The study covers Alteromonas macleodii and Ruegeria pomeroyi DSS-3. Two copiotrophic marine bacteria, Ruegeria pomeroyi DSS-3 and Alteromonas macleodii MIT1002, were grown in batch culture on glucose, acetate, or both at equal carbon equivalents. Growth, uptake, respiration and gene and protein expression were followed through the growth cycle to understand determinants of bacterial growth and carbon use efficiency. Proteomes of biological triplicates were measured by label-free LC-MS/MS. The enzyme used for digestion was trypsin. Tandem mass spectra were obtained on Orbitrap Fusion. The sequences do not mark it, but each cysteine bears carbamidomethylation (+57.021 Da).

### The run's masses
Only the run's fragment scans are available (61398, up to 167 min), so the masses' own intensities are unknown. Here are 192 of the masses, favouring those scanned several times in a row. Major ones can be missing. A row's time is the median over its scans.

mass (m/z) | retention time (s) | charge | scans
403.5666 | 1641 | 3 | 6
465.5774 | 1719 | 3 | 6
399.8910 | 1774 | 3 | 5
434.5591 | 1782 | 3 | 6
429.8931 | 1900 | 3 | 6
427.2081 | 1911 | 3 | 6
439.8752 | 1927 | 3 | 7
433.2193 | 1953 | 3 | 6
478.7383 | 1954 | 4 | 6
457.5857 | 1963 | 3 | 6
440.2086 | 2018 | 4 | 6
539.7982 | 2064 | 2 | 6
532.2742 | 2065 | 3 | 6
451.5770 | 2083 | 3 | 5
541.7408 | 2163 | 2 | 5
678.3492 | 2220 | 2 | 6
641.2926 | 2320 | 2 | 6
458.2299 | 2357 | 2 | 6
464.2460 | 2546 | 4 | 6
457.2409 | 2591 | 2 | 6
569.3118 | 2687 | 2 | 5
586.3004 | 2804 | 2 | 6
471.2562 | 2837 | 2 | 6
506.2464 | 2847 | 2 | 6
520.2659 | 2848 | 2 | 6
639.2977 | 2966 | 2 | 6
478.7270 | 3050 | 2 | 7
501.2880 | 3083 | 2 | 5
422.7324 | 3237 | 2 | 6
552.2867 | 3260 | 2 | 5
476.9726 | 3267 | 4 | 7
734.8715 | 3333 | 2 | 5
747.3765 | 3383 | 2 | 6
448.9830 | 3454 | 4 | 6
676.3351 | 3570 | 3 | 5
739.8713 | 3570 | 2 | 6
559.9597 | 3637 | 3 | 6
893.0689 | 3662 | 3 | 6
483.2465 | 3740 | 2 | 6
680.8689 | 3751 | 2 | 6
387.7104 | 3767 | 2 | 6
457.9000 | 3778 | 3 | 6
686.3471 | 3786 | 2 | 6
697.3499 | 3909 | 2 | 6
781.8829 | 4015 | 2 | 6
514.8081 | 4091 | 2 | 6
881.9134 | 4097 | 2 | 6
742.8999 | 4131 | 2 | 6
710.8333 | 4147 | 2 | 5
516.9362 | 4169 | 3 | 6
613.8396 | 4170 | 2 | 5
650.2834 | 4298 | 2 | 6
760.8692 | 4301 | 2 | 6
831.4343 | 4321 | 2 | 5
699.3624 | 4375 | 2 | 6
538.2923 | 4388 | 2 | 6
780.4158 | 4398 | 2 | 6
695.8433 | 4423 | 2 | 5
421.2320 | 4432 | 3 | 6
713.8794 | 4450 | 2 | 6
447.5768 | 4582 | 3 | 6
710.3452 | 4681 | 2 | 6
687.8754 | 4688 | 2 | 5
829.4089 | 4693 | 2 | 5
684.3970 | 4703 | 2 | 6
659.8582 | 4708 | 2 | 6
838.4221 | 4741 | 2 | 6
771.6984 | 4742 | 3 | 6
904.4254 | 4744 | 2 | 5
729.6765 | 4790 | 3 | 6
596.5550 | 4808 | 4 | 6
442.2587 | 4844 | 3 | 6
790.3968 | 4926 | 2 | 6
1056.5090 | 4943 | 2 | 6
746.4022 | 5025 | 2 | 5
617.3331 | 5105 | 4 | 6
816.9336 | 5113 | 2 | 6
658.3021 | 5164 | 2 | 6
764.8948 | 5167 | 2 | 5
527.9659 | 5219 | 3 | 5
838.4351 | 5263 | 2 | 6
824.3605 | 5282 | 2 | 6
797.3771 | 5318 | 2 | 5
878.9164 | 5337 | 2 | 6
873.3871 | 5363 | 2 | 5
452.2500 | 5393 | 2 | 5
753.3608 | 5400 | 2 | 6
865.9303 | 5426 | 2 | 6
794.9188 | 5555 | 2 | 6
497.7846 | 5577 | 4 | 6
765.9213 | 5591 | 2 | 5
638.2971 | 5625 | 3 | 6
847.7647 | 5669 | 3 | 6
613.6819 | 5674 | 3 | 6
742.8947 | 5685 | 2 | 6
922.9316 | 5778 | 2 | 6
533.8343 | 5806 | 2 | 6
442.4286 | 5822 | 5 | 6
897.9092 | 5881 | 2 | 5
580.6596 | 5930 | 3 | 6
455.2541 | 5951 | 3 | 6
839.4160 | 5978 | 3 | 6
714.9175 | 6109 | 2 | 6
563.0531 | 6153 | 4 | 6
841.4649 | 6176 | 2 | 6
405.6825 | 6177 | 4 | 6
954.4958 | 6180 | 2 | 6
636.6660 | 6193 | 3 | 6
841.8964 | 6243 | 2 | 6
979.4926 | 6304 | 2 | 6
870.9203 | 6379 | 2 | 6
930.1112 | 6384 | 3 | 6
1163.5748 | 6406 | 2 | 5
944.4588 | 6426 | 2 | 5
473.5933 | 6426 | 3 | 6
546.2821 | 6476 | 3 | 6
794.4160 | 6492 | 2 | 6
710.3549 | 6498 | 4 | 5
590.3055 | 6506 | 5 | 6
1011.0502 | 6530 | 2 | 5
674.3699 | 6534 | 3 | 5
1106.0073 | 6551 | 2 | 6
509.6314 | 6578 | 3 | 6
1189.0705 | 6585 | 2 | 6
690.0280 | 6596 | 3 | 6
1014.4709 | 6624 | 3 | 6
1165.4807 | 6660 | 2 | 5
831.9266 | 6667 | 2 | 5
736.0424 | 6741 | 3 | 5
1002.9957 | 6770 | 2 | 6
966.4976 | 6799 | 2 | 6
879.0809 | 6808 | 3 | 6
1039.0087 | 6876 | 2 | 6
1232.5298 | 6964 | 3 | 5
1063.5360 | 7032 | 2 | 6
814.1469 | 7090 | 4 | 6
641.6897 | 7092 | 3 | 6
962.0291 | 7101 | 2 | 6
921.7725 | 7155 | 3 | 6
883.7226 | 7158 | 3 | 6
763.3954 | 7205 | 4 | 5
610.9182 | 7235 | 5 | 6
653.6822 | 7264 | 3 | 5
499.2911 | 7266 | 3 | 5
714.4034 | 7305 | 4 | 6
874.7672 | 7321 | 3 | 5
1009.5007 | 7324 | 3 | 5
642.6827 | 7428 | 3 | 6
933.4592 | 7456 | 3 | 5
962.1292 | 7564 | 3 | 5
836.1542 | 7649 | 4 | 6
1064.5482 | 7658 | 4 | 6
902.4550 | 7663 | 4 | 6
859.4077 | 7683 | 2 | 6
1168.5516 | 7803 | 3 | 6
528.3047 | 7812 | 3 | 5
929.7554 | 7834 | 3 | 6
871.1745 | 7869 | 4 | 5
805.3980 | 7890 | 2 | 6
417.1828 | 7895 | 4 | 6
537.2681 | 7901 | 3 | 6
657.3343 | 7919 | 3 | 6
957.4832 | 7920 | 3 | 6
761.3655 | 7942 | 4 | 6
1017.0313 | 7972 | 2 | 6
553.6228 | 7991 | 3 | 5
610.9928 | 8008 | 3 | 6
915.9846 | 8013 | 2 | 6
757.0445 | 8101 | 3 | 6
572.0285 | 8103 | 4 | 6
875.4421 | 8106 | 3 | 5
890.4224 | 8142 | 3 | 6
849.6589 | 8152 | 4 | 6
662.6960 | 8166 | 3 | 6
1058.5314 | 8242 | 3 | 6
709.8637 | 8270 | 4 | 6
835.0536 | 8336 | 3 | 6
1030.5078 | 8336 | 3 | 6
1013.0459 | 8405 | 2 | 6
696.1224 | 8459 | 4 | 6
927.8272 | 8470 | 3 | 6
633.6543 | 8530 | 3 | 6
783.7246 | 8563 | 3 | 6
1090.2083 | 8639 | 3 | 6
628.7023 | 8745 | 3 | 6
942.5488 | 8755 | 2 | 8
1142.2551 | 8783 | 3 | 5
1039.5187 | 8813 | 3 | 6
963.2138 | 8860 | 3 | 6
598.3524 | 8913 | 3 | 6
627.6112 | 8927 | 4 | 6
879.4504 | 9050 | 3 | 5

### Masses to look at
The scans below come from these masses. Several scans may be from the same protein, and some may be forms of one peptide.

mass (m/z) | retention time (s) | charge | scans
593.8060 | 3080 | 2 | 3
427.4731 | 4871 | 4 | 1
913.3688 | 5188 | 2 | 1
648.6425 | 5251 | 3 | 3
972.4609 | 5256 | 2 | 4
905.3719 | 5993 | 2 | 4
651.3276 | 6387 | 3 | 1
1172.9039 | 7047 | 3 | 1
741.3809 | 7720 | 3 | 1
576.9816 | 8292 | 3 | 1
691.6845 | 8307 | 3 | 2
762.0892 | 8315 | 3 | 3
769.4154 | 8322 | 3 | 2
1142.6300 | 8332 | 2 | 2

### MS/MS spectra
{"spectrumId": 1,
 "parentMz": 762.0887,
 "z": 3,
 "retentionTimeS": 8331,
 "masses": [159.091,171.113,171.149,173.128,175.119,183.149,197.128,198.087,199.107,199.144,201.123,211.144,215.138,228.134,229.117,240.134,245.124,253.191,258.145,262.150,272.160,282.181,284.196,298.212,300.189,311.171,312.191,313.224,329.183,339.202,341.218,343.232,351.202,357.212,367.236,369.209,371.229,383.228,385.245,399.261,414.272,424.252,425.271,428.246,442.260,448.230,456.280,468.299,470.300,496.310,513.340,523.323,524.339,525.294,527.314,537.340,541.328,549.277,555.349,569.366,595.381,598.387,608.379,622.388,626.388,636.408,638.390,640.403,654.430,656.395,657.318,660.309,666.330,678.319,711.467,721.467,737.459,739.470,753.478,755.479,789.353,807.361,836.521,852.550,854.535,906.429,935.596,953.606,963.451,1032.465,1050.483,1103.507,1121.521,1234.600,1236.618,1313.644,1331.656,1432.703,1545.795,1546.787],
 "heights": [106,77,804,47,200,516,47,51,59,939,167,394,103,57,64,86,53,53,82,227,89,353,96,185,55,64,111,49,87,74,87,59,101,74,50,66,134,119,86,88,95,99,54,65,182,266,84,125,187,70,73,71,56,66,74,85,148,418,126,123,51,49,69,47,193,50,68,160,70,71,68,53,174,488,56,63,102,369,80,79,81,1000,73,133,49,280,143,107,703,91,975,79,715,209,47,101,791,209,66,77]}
Suggested sequence: VVVTGLGLITPLASGVEETWSR (prob. 99%)
Protein: 3-oxoacyl-[acyl-carrier-protein] synthase 2 (fabF, Q5LR60)
Annotation:
- W immonium, 159.091
- internal GL, 171.113
- a2, 171.149
- internal VT-CO, 173.128
- y1, 175.119
- internal PL-CO, 183.149
- internal IT-H2O, 197.128
- internal TP, 199.107
- b2, 199.144
- internal VT, 201.123
- internal PL, 211.144
- internal IT, 215.138
- internal GLG, 228.134
- internal VE, 229.117
- internal VTG-H2O, 240.134
- y2-NH3, 245.124
- internal VTG, 258.145
- y2, 262.150
- internal TGL, 272.160
- internal PLA, 282.181
- internal LGL, 284.196
- b3, 298.212
- internal VVT, 300.189
- internal ITP, 312.191
- internal TGLG, 329.183
- internal GLGL, 341.218
- internal VVTG, 357.212
- internal VTGL, 371.229
- internal TPLA, 383.228
- internal GLIT, 385.245
- b4, 399.261
- y3, 448.230
- b5, 456.280
- y4, 549.277
- b6, 569.366
- a7, 598.387
- b7-H2O, 608.379
- b7, 626.388
- y5-H2O, 660.309
- y12^2+, 666.330
- y5, 678.319
- b8, 739.470
- y6-H2O, 789.353
- y6, 807.361
- b9, 852.550
- y7, 906.429
- b10-H2O, 935.596
- b10, 953.606
- y8, 963.451
- y9-H2O, 1032.465
- y9, 1050.483
- y10-H2O, 1103.507
- y10, 1121.521
- y11, 1234.600
- y12-H2O, 1313.644
- y12, 1331.656
- y13, 1432.703
- y14, 1545.795
- y14 13C, 1546.787

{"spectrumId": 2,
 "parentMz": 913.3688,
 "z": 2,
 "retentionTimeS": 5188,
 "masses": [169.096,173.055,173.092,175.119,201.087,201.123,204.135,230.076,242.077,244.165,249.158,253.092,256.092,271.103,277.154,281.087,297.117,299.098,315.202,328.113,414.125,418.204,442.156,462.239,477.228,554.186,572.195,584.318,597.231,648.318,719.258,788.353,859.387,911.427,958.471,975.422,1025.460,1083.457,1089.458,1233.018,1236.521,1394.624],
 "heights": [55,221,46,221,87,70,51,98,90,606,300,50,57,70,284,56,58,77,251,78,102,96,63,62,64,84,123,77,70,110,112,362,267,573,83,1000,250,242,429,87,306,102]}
Suggested sequence: GDGSDGTFNPDDWM(ox)APK (prob. 99%)
Protein: 3-oxoacyl-[acyl-carrier-protein] synthase 2 (fabF, Q5LR60)
Annotation:
- internal AP, 169.096
- b2, 173.055
- b3, 230.076
- y2, 244.165
- b4-H2O, 299.098
- y3, 315.202
- internal PDD, 328.113
- b5-H2O, 414.125
- internal NPDD, 442.156
- y4, 462.239
- b7-H2O, 572.195
- y5-CH4SO, 584.318
- y5, 648.318
- b8-H2O, 719.258
- y8-CH4SO, 911.427
- y8, 975.422
- y9-CH4SO, 1025.460
- y9, 1089.458
- y10, 1236.521
- y12, 1394.624

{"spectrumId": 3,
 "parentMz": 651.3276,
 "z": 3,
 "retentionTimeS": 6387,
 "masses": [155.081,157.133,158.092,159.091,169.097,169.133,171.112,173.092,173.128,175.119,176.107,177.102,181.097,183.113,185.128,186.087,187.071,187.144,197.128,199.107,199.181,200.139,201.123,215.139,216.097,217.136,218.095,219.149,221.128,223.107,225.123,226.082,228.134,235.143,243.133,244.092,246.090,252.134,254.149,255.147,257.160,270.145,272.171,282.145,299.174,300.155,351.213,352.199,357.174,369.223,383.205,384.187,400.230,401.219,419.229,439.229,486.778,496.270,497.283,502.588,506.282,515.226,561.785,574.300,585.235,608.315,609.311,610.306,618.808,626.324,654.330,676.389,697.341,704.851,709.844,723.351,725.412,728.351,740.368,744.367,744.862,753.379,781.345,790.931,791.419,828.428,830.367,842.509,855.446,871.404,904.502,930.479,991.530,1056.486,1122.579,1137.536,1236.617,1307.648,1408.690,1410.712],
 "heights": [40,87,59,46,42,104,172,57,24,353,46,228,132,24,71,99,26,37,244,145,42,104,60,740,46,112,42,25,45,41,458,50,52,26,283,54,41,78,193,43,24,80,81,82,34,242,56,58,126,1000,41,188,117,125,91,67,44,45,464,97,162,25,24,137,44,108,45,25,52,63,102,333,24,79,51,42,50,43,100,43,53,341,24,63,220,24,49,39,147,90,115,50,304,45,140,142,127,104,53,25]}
Suggested sequence: ELGFPTANMSIDGLHPPR (prob. 99%)
Protein: Riboflavin biosynthesis protein (ribF, Q5LNP9)
Annotation:
- internal TA-H2O, 155.081
- y1-NH3, 158.092
- internal LG, 171.112
- internal TA, 173.092
- internal SI-CO, 173.128
- y1, 175.119
- internal PT-H2O, 181.097
- internal SI-H2O, 183.113
- internal AN, 186.087
- internal PT, 199.107
- internal SI, 201.123
- a2, 215.139
- internal NM-CO, 218.095
- b2-H2O, 225.123
- b2, 243.133
- internal NM, 246.090
- internal PTA-H2O, 252.134
- y2-NH3, 255.147
- internal PTA, 270.145
- y2, 272.171
- b3-H2O, 282.145
- b3, 300.155
- y3-H2O, 351.213
- y3-NH3, 352.199
- y3, 369.223
- internal PTAN, 384.187
- y9^2+, 496.270
- y4, 506.282
- internal PTANM, 515.226
- y10^2+, 561.785
- y17^3+, 608.315
- y11^2+, 618.808
- y12^2+, 654.330
- y6, 676.389
- y13^2+, 704.851
- y14-H2O^2+, 744.367
- y14-NH3^2+, 744.862
- y14^2+, 753.379
- y7, 791.419
- y8, 904.502
- y9, 991.530
- y10, 1122.579
- y11, 1236.617
- y12, 1307.648
- y13, 1408.690

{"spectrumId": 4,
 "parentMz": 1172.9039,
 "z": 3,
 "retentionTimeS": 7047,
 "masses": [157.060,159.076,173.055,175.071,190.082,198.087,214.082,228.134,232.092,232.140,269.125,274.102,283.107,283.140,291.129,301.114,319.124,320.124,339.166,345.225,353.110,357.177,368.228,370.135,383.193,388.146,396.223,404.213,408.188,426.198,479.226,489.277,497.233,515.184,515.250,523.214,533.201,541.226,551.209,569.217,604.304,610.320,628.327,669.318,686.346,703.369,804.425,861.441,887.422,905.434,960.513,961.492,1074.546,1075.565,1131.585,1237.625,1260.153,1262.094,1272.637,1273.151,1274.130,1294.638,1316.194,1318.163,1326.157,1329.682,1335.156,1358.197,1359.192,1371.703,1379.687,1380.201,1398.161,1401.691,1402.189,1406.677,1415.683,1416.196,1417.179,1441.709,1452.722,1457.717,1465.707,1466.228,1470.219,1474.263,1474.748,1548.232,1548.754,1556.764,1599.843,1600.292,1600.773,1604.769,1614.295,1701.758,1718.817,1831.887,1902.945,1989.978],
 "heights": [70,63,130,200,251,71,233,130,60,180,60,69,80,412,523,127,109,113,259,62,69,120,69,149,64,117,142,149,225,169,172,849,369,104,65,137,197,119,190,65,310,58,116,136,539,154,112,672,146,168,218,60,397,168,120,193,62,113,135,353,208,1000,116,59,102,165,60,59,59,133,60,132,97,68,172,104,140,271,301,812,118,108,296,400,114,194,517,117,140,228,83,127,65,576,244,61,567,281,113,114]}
Suggested sequence: unidentified
Part of the spectrum fits: EVQSALNYFGYNVGTVDGSLGR [z=2] - y2 232.140, y3 345.225, b3 357.177, y5 489.277, y6 604.304, b6 628.327, y7 703.369, y8 804.425, y9 861.441, b8 905.434, y10 960.513, y12 1237.625, y13 1294.638, y14 1441.709, y15 1604.769, y16 1718.817, y17 1831.887, y18 1902.945, y19 1989.978

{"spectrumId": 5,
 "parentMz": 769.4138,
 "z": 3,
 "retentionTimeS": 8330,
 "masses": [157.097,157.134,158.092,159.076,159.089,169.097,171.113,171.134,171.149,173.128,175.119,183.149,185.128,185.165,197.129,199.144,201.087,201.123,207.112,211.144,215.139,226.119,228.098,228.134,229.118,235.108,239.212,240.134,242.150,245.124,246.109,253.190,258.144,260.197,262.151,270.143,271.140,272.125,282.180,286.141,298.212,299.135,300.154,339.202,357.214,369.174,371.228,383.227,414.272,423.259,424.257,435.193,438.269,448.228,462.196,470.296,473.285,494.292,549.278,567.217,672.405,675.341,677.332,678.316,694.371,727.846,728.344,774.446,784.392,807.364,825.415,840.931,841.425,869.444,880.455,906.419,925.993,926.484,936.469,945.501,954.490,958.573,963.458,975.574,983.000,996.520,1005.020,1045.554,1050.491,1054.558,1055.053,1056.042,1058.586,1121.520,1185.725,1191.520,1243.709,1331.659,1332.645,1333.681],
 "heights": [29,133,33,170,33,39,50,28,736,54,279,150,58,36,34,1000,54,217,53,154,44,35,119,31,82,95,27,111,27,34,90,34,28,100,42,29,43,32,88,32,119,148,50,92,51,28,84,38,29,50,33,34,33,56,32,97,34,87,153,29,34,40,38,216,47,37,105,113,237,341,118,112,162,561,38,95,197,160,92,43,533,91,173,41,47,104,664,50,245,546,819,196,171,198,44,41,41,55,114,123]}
Suggested sequence: not identified

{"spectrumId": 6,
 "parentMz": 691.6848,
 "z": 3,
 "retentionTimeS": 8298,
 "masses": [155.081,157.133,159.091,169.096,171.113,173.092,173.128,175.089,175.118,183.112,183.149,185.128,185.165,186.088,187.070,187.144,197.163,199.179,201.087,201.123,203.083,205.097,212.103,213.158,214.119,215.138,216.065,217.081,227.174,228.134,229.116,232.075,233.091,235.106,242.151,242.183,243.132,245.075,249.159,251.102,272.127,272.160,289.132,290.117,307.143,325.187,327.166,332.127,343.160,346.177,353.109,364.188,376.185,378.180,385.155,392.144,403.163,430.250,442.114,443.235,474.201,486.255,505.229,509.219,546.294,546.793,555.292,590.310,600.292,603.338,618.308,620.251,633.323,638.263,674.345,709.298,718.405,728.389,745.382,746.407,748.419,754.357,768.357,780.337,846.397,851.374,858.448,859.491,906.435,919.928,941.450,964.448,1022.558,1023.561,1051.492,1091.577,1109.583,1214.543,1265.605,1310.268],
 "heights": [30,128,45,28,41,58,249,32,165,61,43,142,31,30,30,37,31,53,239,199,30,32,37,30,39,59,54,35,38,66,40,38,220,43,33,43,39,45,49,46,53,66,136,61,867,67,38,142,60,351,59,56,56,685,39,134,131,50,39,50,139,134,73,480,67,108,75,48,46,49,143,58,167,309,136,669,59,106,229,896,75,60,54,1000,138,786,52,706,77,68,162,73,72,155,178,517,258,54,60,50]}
Suggested sequence: KIEDFILYSIAAAEMACK (prob. 99%)
Protein: 3-oxoacyl-[acyl-carrier-protein] synthase 2 (fabF, Q5LR60)
Annotation:
- internal IA-CO, 157.133
- internal AE-CO, 173.092
- internal SI-CO, 173.128
- internal MA-CO, 175.089
- internal SI-H2O, 183.112
- internal IA, 185.128
- internal IL-CO, 199.179
- internal AE, 201.087
- internal SI, 201.123
- internal MA, 203.083
- internal AAA, 214.119
- internal IE-CO, 215.138
- internal ED-CO, 217.081
- internal IL, 227.174
- internal AC, 232.075
- internal YS-H2O, 233.091
- b2, 242.183
- internal IE, 243.132
- internal ED, 245.075
- internal YS, 251.102
- internal SIA, 272.160
- y2-H2O, 289.132
- y2-NH3, 290.117
- y2, 307.143
- internal AEM, 332.127
- internal AAAE, 343.160
- internal LYS-H2O, 346.177
- internal LYS, 364.188
- internal DFI, 376.185
- y3, 378.180
- internal EDF, 392.144
- internal AAEM, 403.163
- b7^2+, 430.250
- b4, 486.255
- internal IEDF, 505.229
- y4, 509.219
- b9-H2O^2+, 546.294
- b9^2+, 555.292
- y5-H2O, 620.251
- b5, 633.323
- y5, 638.263
- y6, 709.298
- b6-H2O, 728.389
- b6, 746.407
- y7, 780.337
- y8, 851.374
- b7, 859.491
- y9, 964.448
- b8, 1022.558
- y10, 1051.492
- b9-H2O, 1091.577
- b9, 1109.583
- y11, 1214.543

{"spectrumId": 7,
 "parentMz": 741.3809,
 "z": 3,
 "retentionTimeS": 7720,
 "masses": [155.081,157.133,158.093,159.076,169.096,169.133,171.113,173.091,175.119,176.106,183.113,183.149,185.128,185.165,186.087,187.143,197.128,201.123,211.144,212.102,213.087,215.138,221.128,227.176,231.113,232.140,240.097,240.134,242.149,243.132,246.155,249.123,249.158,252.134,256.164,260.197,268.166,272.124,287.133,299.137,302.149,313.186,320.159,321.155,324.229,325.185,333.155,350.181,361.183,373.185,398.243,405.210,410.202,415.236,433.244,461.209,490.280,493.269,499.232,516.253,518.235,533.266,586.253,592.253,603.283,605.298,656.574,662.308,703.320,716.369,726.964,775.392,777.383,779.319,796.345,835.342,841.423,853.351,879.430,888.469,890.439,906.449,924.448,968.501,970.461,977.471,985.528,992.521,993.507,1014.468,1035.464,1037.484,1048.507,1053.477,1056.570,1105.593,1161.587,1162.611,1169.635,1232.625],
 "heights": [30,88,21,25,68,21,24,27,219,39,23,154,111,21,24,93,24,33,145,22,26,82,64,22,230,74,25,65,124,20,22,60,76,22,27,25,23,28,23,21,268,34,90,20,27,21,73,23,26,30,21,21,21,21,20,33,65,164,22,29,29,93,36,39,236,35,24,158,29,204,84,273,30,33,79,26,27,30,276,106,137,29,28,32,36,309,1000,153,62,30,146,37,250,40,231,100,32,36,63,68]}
Suggested sequence: FGQQMGFGVTIAPLLEQTER (prob. 99%)
Protein: Riboflavin biosynthesis protein (ribF, Q5LNP9)
Annotation:
- y1-NH3, 158.093
- y1, 175.119
- y2-NH3, 287.133
- internal PLL, 324.229
- b3, 333.155
- y3, 405.210
- b4, 461.209
- y8^2+, 493.269
- y4, 533.266
- b5, 592.253
- y5, 662.308
- y6, 775.392
- b7-NH3, 779.319
- b7, 796.345
- b8-H2O, 835.342
- b8, 853.351
- y7, 888.469
- y8-NH3, 968.501
- y8, 985.528
- b10-H2O, 1035.464
- b10, 1053.477
- y9, 1056.570
- y10, 1169.635
Looks chimeric with: GALAQMGAEGAGVLLYLNQEGR [z=3] - y2 232.140, b3 242.149, b4 313.186, y3 361.183, y5 603.283, y6 716.369, y7 879.430, b12 1014.468, y9 1105.593

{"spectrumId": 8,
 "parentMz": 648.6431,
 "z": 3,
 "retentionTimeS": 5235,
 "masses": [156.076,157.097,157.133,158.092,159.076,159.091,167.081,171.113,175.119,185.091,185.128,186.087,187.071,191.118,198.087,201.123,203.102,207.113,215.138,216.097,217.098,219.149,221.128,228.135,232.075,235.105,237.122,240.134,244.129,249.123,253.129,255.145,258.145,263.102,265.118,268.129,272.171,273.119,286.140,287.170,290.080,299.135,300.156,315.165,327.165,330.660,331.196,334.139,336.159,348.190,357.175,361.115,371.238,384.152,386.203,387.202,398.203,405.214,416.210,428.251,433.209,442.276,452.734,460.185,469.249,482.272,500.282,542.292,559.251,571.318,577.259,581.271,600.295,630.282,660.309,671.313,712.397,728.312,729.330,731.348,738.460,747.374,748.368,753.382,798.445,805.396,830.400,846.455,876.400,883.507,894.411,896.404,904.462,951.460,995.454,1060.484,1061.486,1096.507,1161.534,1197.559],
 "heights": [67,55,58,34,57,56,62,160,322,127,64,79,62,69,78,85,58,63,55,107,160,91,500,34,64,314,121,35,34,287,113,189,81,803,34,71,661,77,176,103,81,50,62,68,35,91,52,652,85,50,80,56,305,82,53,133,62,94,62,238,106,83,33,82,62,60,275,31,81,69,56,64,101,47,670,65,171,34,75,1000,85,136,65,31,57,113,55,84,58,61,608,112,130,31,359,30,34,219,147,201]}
Suggested sequence: FDAVASGVTTTYACEVPR (prob. 99%)
Protein: 3-oxoacyl-[acyl-carrier-protein] synthase 2 (fabF, Q5LR60)
Annotation:
- internal GV, 157.097
- y1-NH3, 158.092
- internal AS, 159.076
- internal AV, 171.113
- y1, 175.119
- internal TT-H2O, 185.091
- internal DA, 187.071
- internal ASG-H2O, 198.087
- internal VT, 201.123
- internal TT, 203.102
- internal ASG, 216.097
- internal AC, 232.075
- a2, 235.105
- internal TY-CO, 237.122
- internal VAS-H2O, 240.134
- internal SGV, 244.129
- y2-NH3, 255.145
- internal VAS, 258.145
- b2, 263.102
- internal TY, 265.118
- y2, 272.171
- internal DAV, 286.140
- internal CE, 290.080
- internal VASG, 315.165
- y5^2+, 330.660
- b3, 334.139
- y6-H2O^2+, 357.175
- internal ACE, 361.115
- y3, 371.238
- a4, 405.214
- b4, 433.209
- internal ACEV, 460.185
- y4-H2O, 482.272
- y4, 500.282
- b7-H2O, 630.282
- y5, 660.309
- y6, 731.348
- b8, 747.374
- b9-H2O, 830.400
- y7-H2O, 876.400
- y7, 894.411
- y8, 995.454
- y9, 1096.507
- y10, 1197.559

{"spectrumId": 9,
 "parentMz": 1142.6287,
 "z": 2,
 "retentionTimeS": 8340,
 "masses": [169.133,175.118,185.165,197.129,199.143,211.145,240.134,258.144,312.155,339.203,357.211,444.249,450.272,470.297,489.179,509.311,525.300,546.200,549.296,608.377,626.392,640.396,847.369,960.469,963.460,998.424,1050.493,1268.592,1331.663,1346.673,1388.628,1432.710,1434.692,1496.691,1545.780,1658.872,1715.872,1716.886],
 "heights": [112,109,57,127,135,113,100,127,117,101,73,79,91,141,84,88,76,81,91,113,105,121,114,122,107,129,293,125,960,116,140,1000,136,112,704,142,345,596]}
The same neutral mass as scan 1, at another charge and at about the same time. The peaks in common include that scan's b2, b7, y1, y8, y9, y12, y13 and y14.
Suggested sequence: VVVTGLGLITPLASGVEETWSR (prob. 90%)
Protein: 3-oxoacyl-[acyl-carrier-protein] synthase 2 (fabF, Q5LR60)
Annotation:
- y1, 175.118
- b2, 199.143
- internal PL, 211.145
- internal VTG-H2O, 240.134
- internal VTG, 258.144
- internal VVTG, 357.211
- internal PLASGV, 525.300
- b7-H2O, 608.377
- b7, 626.392
- y8, 963.460
- y9, 1050.493
- y12, 1331.663
- y13, 1432.710
- y14, 1545.780
- y15, 1658.872
- y16, 1715.872
- y16 13C, 1716.886

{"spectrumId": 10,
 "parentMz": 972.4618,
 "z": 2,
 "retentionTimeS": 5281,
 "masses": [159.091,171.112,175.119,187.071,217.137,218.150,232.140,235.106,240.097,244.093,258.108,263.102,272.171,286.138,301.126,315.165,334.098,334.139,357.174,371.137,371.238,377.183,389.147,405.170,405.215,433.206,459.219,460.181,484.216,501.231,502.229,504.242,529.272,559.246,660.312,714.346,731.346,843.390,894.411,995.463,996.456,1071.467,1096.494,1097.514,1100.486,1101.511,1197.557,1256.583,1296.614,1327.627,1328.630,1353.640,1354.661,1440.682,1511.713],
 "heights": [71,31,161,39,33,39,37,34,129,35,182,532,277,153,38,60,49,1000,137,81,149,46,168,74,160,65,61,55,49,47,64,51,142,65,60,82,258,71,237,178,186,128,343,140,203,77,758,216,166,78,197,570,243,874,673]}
Same neutral mass as scan 8, at another charge. The peaks in common include that scan's y2, y3, y5, y6, y7, y8, y9 and y10.
Suggested sequence: FDAVASGVTTTYACEVPR (prob. 99%)
Protein: 3-oxoacyl-[acyl-carrier-protein] synthase 2 (fabF, Q5LR60)
Annotation:
- internal AV, 171.112
- y1, 175.119
- internal DA, 187.071
- a2, 235.106
- b2, 263.102
- y2, 272.171
- internal DAV, 286.138
- internal VASG, 315.165
- b3, 334.139
- internal DAVA, 357.174
- y3, 371.238
- a4, 405.215
- b4, 433.206
- internal ACEV, 460.181
- b5, 504.242
- y5, 660.312
- y6, 731.346
- y7, 894.411
- y8, 995.463
- y9, 1096.494
- y10, 1197.557
- y11, 1296.614
- y12, 1353.640
- y13, 1440.682
- y14, 1511.713
Looks chimeric with: EQMILAGVEGAENAPAEGR [z=2] - y2 232.140, b2 258.108, b3 389.147, b4 502.229, y5 529.272, y7 714.346, y8 843.390, y11 1100.486, y13 1256.583, y14 1327.627

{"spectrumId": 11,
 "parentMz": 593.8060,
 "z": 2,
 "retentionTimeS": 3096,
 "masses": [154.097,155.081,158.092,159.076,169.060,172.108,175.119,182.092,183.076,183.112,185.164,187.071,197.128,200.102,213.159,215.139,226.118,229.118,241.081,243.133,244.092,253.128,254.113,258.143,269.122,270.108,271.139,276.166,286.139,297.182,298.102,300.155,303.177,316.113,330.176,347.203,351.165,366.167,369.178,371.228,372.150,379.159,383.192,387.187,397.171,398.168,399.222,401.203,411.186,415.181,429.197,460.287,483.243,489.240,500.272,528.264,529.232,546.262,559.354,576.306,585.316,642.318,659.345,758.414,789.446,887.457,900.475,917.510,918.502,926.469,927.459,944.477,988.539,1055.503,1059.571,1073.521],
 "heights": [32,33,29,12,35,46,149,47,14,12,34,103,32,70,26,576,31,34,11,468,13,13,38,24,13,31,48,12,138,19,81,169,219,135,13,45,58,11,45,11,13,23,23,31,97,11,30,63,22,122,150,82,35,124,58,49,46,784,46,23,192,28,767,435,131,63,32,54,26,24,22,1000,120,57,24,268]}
Suggested sequence: IEGEVIGGEQR (prob. 99%)
Protein: Riboflavin biosynthesis protein (ribF, Q5LNP9)
Annotation:
- y1-NH3, 158.092
- internal EG-CO, 159.076
- internal EG-H2O, 169.060
- y1, 175.119
- internal VI-CO, 185.164
- internal EG, 187.071
- internal VI, 213.159
- a2, 215.139
- internal EV, 229.118
- b2, 243.133
- internal GGE, 244.092
- internal GEV, 286.139
- internal EGE-H2O, 298.102
- b3, 300.155
- y2, 303.177
- internal EGE, 316.113
- y6^2+, 330.176
- internal GGEQ, 372.150
- internal GEVI, 399.222
- a4, 401.203
- b4-H2O, 411.186
- internal EGEV, 415.181
- b4, 429.197
- y4, 489.240
- a5, 500.272
- b5, 528.264
- y5-NH3, 529.232
- y5, 546.262
- y6-NH3, 642.318
- y6, 659.345
- y7, 758.414
- y8, 887.457
- y9-H2O, 926.469
- y9-NH3, 927.459
- y9, 944.477
- y10-H2O, 1055.503
- y10, 1073.521
Looks chimeric with: QAAQETVLATR [z=2] - b2 200.102, b3 271.139, y2 276.166, y3 347.203, y4 460.287, y5 559.354, y7 789.446, y9 988.539, y10 1059.571

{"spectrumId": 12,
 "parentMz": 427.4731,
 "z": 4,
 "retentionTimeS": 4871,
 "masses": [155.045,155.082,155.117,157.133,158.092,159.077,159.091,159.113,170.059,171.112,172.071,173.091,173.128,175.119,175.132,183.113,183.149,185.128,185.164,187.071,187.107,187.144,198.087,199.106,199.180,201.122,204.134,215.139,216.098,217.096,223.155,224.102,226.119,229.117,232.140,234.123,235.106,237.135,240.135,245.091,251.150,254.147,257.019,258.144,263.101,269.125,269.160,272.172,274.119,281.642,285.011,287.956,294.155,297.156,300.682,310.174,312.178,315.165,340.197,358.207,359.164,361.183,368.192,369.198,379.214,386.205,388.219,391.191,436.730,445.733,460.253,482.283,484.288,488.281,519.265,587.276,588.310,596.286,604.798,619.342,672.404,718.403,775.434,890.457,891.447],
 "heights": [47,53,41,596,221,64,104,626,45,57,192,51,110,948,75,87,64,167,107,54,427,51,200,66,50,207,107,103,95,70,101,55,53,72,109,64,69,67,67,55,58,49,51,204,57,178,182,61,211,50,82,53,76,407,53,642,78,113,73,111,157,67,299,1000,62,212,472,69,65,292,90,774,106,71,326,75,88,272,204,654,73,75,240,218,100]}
Suggested sequence: GASVAIGNFDGVHIGHR (prob. 99%)
Protein: Riboflavin biosynthesis protein (ribF, Q5LNP9)
Annotation:
- internal AI-CO, 157.133
- y1-NH3, 158.092
- internal AS, 159.077
- internal SV-CO, 159.113
- internal VA, 171.112
- internal GN, 172.071
- y1, 175.119
- internal AI, 185.128
- internal SV, 187.107
- b3-H2O, 198.087
- b3, 216.098
- internal HI-CO, 223.155
- internal FD-CO, 235.106
- internal VH, 237.135
- internal ASV-H2O, 240.135
- internal HI, 251.150
- internal ASV, 258.144
- internal FD, 263.101
- internal GVH, 294.155
- b4-H2O, 297.156
- y5^2+, 310.174
- y2, 312.178
- b4, 315.165
- a5, 358.207
- b5-H2O, 368.192
- y3, 369.198
- b5, 386.205
- y7^2+, 388.219
- y8-H2O^2+, 436.730
- y8^2+, 445.733
- y4, 482.283
- y9^2+, 519.265
- y11-NH3^2+, 596.286
- y11^2+, 604.798
- y5, 619.342
- y6, 718.403
- y7, 775.434
- y8, 890.457

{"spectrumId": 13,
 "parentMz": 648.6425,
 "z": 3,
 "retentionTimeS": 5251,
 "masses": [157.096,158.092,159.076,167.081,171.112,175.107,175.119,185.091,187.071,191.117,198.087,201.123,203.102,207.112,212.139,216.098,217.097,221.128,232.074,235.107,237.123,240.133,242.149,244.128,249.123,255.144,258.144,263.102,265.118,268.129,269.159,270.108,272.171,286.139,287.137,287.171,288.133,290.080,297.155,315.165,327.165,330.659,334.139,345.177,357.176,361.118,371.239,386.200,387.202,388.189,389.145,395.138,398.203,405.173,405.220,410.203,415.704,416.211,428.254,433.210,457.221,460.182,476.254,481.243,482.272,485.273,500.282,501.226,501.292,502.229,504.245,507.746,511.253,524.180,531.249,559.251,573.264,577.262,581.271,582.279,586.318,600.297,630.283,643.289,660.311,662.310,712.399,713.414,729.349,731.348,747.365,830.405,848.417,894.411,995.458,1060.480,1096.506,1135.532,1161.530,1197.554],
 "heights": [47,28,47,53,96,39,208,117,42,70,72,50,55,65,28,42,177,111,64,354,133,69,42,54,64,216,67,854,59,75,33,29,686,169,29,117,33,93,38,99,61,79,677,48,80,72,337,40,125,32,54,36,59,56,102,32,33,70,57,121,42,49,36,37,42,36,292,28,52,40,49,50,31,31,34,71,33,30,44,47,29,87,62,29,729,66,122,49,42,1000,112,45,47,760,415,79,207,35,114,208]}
Same precursor as scan 8 and at about the same time. The peaks in common include scan 8's y4, y5, y5^2+, y6, y7, y8, y9 and y10.
Suggested sequence: FDAVASGVTTTYACEVPR (prob. 99%)
Protein: 3-oxoacyl-[acyl-carrier-protein] synthase 2 (fabF, Q5LR60)
Annotation:
- internal GV, 157.096
- y1-NH3, 158.092
- internal AS, 159.076
- internal AV, 171.112
- internal TT-CO, 175.107
- y1, 175.119
- internal TT-H2O, 185.091
- internal DA, 187.071
- internal ASG-H2O, 198.087
- internal VT, 201.123
- internal TT, 203.102
- internal ASG, 216.098
- internal AC, 232.074
- a2, 235.107
- internal TY-CO, 237.123
- internal VAS-H2O, 240.133
- internal AVA, 242.149
- internal SGV, 244.128
- y2-NH3, 255.144
- internal VAS, 258.144
- b2, 263.102
- internal TY, 265.118
- y2, 272.171
- internal DAV, 286.139
- internal CE, 290.080
- internal VASG, 315.165
- y5^2+, 330.659
- b3, 334.139
- internal SGVT, 345.177
- y6-H2O^2+, 357.176
- internal ACE, 361.118
- y3, 371.239
- internal CEV, 389.145
- internal YAC, 395.138
- b4, 433.210
- internal ACEV, 460.182
- y4-H2O, 482.272
- y4, 500.282
- b5, 504.245
- internal YACE, 524.180
- b6-H2O, 573.264
- b7-H2O, 630.283
- y5-NH3, 643.289
- y5, 660.311
- b8-H2O, 729.349
- y6, 731.348
- b8, 747.365
- b9-H2O, 830.405
- b9, 848.417
- y7, 894.411
- y8, 995.458
- y9, 1096.506
- y10, 1197.554

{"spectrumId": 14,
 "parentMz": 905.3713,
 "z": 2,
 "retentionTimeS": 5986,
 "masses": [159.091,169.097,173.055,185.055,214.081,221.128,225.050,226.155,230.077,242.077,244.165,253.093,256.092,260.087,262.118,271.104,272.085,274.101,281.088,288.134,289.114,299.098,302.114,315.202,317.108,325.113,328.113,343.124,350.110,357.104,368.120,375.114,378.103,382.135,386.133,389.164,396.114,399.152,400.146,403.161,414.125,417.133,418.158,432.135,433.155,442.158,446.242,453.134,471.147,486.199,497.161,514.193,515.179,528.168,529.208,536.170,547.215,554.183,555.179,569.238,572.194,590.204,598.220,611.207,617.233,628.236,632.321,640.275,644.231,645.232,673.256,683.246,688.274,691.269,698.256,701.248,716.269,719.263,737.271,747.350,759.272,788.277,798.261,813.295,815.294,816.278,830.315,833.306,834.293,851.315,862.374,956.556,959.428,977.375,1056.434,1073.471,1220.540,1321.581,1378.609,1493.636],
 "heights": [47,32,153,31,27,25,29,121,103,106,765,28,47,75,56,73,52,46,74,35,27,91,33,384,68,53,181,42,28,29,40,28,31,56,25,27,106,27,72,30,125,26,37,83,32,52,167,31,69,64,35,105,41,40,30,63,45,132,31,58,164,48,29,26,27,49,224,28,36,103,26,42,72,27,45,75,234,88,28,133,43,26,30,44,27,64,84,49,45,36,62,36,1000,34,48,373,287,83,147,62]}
Against scan 2, this peptide measures about 15.99 Da lighter. The peaks in common include scan 2's b2, b3, y2 and y3. Moved by the same mass: scan 2's y4 to 446.242, y5 to 632.321, y8 to 959.428, y9 to 1073.471, y10 to 1220.540.
Suggested sequence: GDGSDGTFNPDDWMAPK (prob. 99%)
Protein: 3-oxoacyl-[acyl-carrier-protein] synthase 2 (fabF, Q5LR60)
Annotation:
- W immonium, 159.091
- internal AP, 169.097
- b2, 173.055
- y2-H2O, 226.155
- b3, 230.077
- internal DGS-H2O, 242.077
- y2, 244.165
- internal DGT-H2O, 256.092
- internal DGS, 260.087
- internal FN, 262.118
- internal DGT, 274.101
- a4, 289.114
- b4-H2O, 299.098
- internal DW, 302.114
- y3, 315.202
- b4, 317.108
- internal PDD, 328.113
- internal DGSD, 375.114
- internal WMA, 389.164
- b5-H2O, 414.125
- b5, 432.135
- internal DWM, 433.155
- internal NPDD, 442.158
- y4, 446.242
- b6-H2O, 471.147
- internal PDDW, 514.193
- b7-H2O, 572.194
- b7, 590.204
- y5, 632.321
- internal PDDWM, 645.232
- internal PDDWMA, 716.269
- b8-H2O, 719.263
- b8, 737.271
- y6, 747.350
- b9-H2O, 833.306
- b9-NH3, 834.293
- b9, 851.315
- y7, 862.374
- y8, 959.428
- y9, 1073.471
- y10, 1220.540
- y11, 1321.581
- y12, 1378.609
- y13, 1493.636

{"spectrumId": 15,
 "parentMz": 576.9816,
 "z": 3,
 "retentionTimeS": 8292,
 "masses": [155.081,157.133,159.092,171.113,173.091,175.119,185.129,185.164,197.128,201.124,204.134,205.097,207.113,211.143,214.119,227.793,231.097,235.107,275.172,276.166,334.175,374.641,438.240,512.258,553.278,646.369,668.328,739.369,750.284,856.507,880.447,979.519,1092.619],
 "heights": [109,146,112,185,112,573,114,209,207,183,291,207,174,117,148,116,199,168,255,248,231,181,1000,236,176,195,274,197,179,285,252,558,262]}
Suggested sequence: FGVYAVLVDVLDGPHK (prob. 90%)
Protein: Riboflavin biosynthesis protein (ribF, Q5LNP9)
Annotation:
- b2, 205.097
- a3, 276.166
- internal VYA, 334.175
- y4, 438.240
- y5, 553.278
- y8, 880.447
- y9, 979.519
- y10, 1092.619

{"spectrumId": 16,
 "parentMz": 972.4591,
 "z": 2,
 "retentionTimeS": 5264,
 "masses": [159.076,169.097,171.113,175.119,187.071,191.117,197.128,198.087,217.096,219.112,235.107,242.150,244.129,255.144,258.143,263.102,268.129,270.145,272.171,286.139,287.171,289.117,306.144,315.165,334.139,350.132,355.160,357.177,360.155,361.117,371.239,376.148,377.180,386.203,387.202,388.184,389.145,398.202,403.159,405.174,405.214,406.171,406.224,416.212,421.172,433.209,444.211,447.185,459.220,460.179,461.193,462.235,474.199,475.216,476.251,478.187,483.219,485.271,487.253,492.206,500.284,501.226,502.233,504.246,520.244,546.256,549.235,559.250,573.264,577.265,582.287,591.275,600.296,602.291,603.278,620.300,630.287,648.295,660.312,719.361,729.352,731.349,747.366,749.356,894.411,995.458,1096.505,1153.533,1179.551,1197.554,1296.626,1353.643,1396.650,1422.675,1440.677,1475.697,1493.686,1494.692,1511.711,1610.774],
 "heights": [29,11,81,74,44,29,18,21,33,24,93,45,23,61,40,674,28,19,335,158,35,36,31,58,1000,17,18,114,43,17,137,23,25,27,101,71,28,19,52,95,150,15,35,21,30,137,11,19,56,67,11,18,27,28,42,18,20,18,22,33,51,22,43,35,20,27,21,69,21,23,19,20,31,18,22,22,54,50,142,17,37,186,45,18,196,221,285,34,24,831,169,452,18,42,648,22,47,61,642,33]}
Same neutral mass as scan 13, at another charge and at about the same time. The peaks in common include scan 13's y3, y4, y5, y6, y7, y8, y9 and y10.
Suggested sequence: FDAVASGVTTTYACEVPR (prob. 99%)
Protein: 3-oxoacyl-[acyl-carrier-protein] synthase 2 (fabF, Q5LR60)
Annotation:
- internal AS, 159.076
- internal AV, 171.113
- y1, 175.119
- internal DA, 187.071
- internal VP, 197.128
- a2, 235.107
- internal AVA, 242.150
- internal SGV, 244.129
- y2-NH3, 255.144
- internal VAS, 258.143
- b2, 263.102
- y2, 272.171
- internal DAV, 286.139
- a3, 306.144
- internal VASG, 315.165
- b3, 334.139
- internal DAVA, 357.177
- internal ACE, 361.117
- y3, 371.239
- internal CEV, 389.145
- a4, 405.214
- b4, 433.209
- a5, 476.251
- y4, 500.284
- b5, 504.246
- b6-H2O, 573.264
- b6, 591.275
- a7, 620.300
- b7-H2O, 630.287
- b7, 648.295
- y5, 660.312
- b8-H2O, 729.352
- y6, 731.349
- b8, 747.366
- y7, 894.411
- y8, 995.458
- y9, 1096.505
- y10-H2O, 1179.551
- y10, 1197.554
- y11, 1296.626
- y12, 1353.643
- y13-H2O, 1422.675
- y13, 1440.677
- y14-NH3, 1494.692
- y14, 1511.711
- y15, 1610.774

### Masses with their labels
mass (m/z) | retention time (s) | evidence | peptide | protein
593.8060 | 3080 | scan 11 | IEGEVIGGEQR | ribF
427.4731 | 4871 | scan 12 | GASVAIGNFDGVHIGHR | ribF
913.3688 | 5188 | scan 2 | GDGSDGTFNPDDWM(ox)APK | fabF
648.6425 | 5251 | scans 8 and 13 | FDAVASGVTTTYACEVPR | fabF
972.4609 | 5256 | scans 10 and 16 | FDAVASGVTTTYACEVPR | fabF
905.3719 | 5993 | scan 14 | GDGSDGTFNPDDWMAPK | fabF
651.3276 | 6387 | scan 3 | ELGFPTANMSIDGLHPPR | ribF
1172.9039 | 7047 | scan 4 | unassigned | -
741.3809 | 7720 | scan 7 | FGQQMGFGVTIAPLLEQTER | ribF
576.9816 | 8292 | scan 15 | FGVYAVLVDVLDGPHK | ribF
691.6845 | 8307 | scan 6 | KIEDFILYSIAAAEMACK | fabF
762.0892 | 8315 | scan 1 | VVVTGLGLITPLASGVEETWSR | fabF
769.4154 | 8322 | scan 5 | unassigned | -
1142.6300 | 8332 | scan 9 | VVVTGLGLITPLASGVEETWSR | fabF

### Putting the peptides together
- Scans 1, 2, 6, 8, 9, 10, 13, 14 and 16: 4 peptides of 3-oxoacyl-[acyl-carrier-protein] synthase 2 (fabF, Q5LR60). These scans cover residues 4-25, 39-73 and 77-94 of its 421 residues.
- Scans 3, 7, 11, 12 and 15: 5 peptides of Riboflavin biosynthesis protein (ribF, Q5LNP9). These scans cover residues 16-32, 140-159, 188-198 and 201-234 of its 310 residues.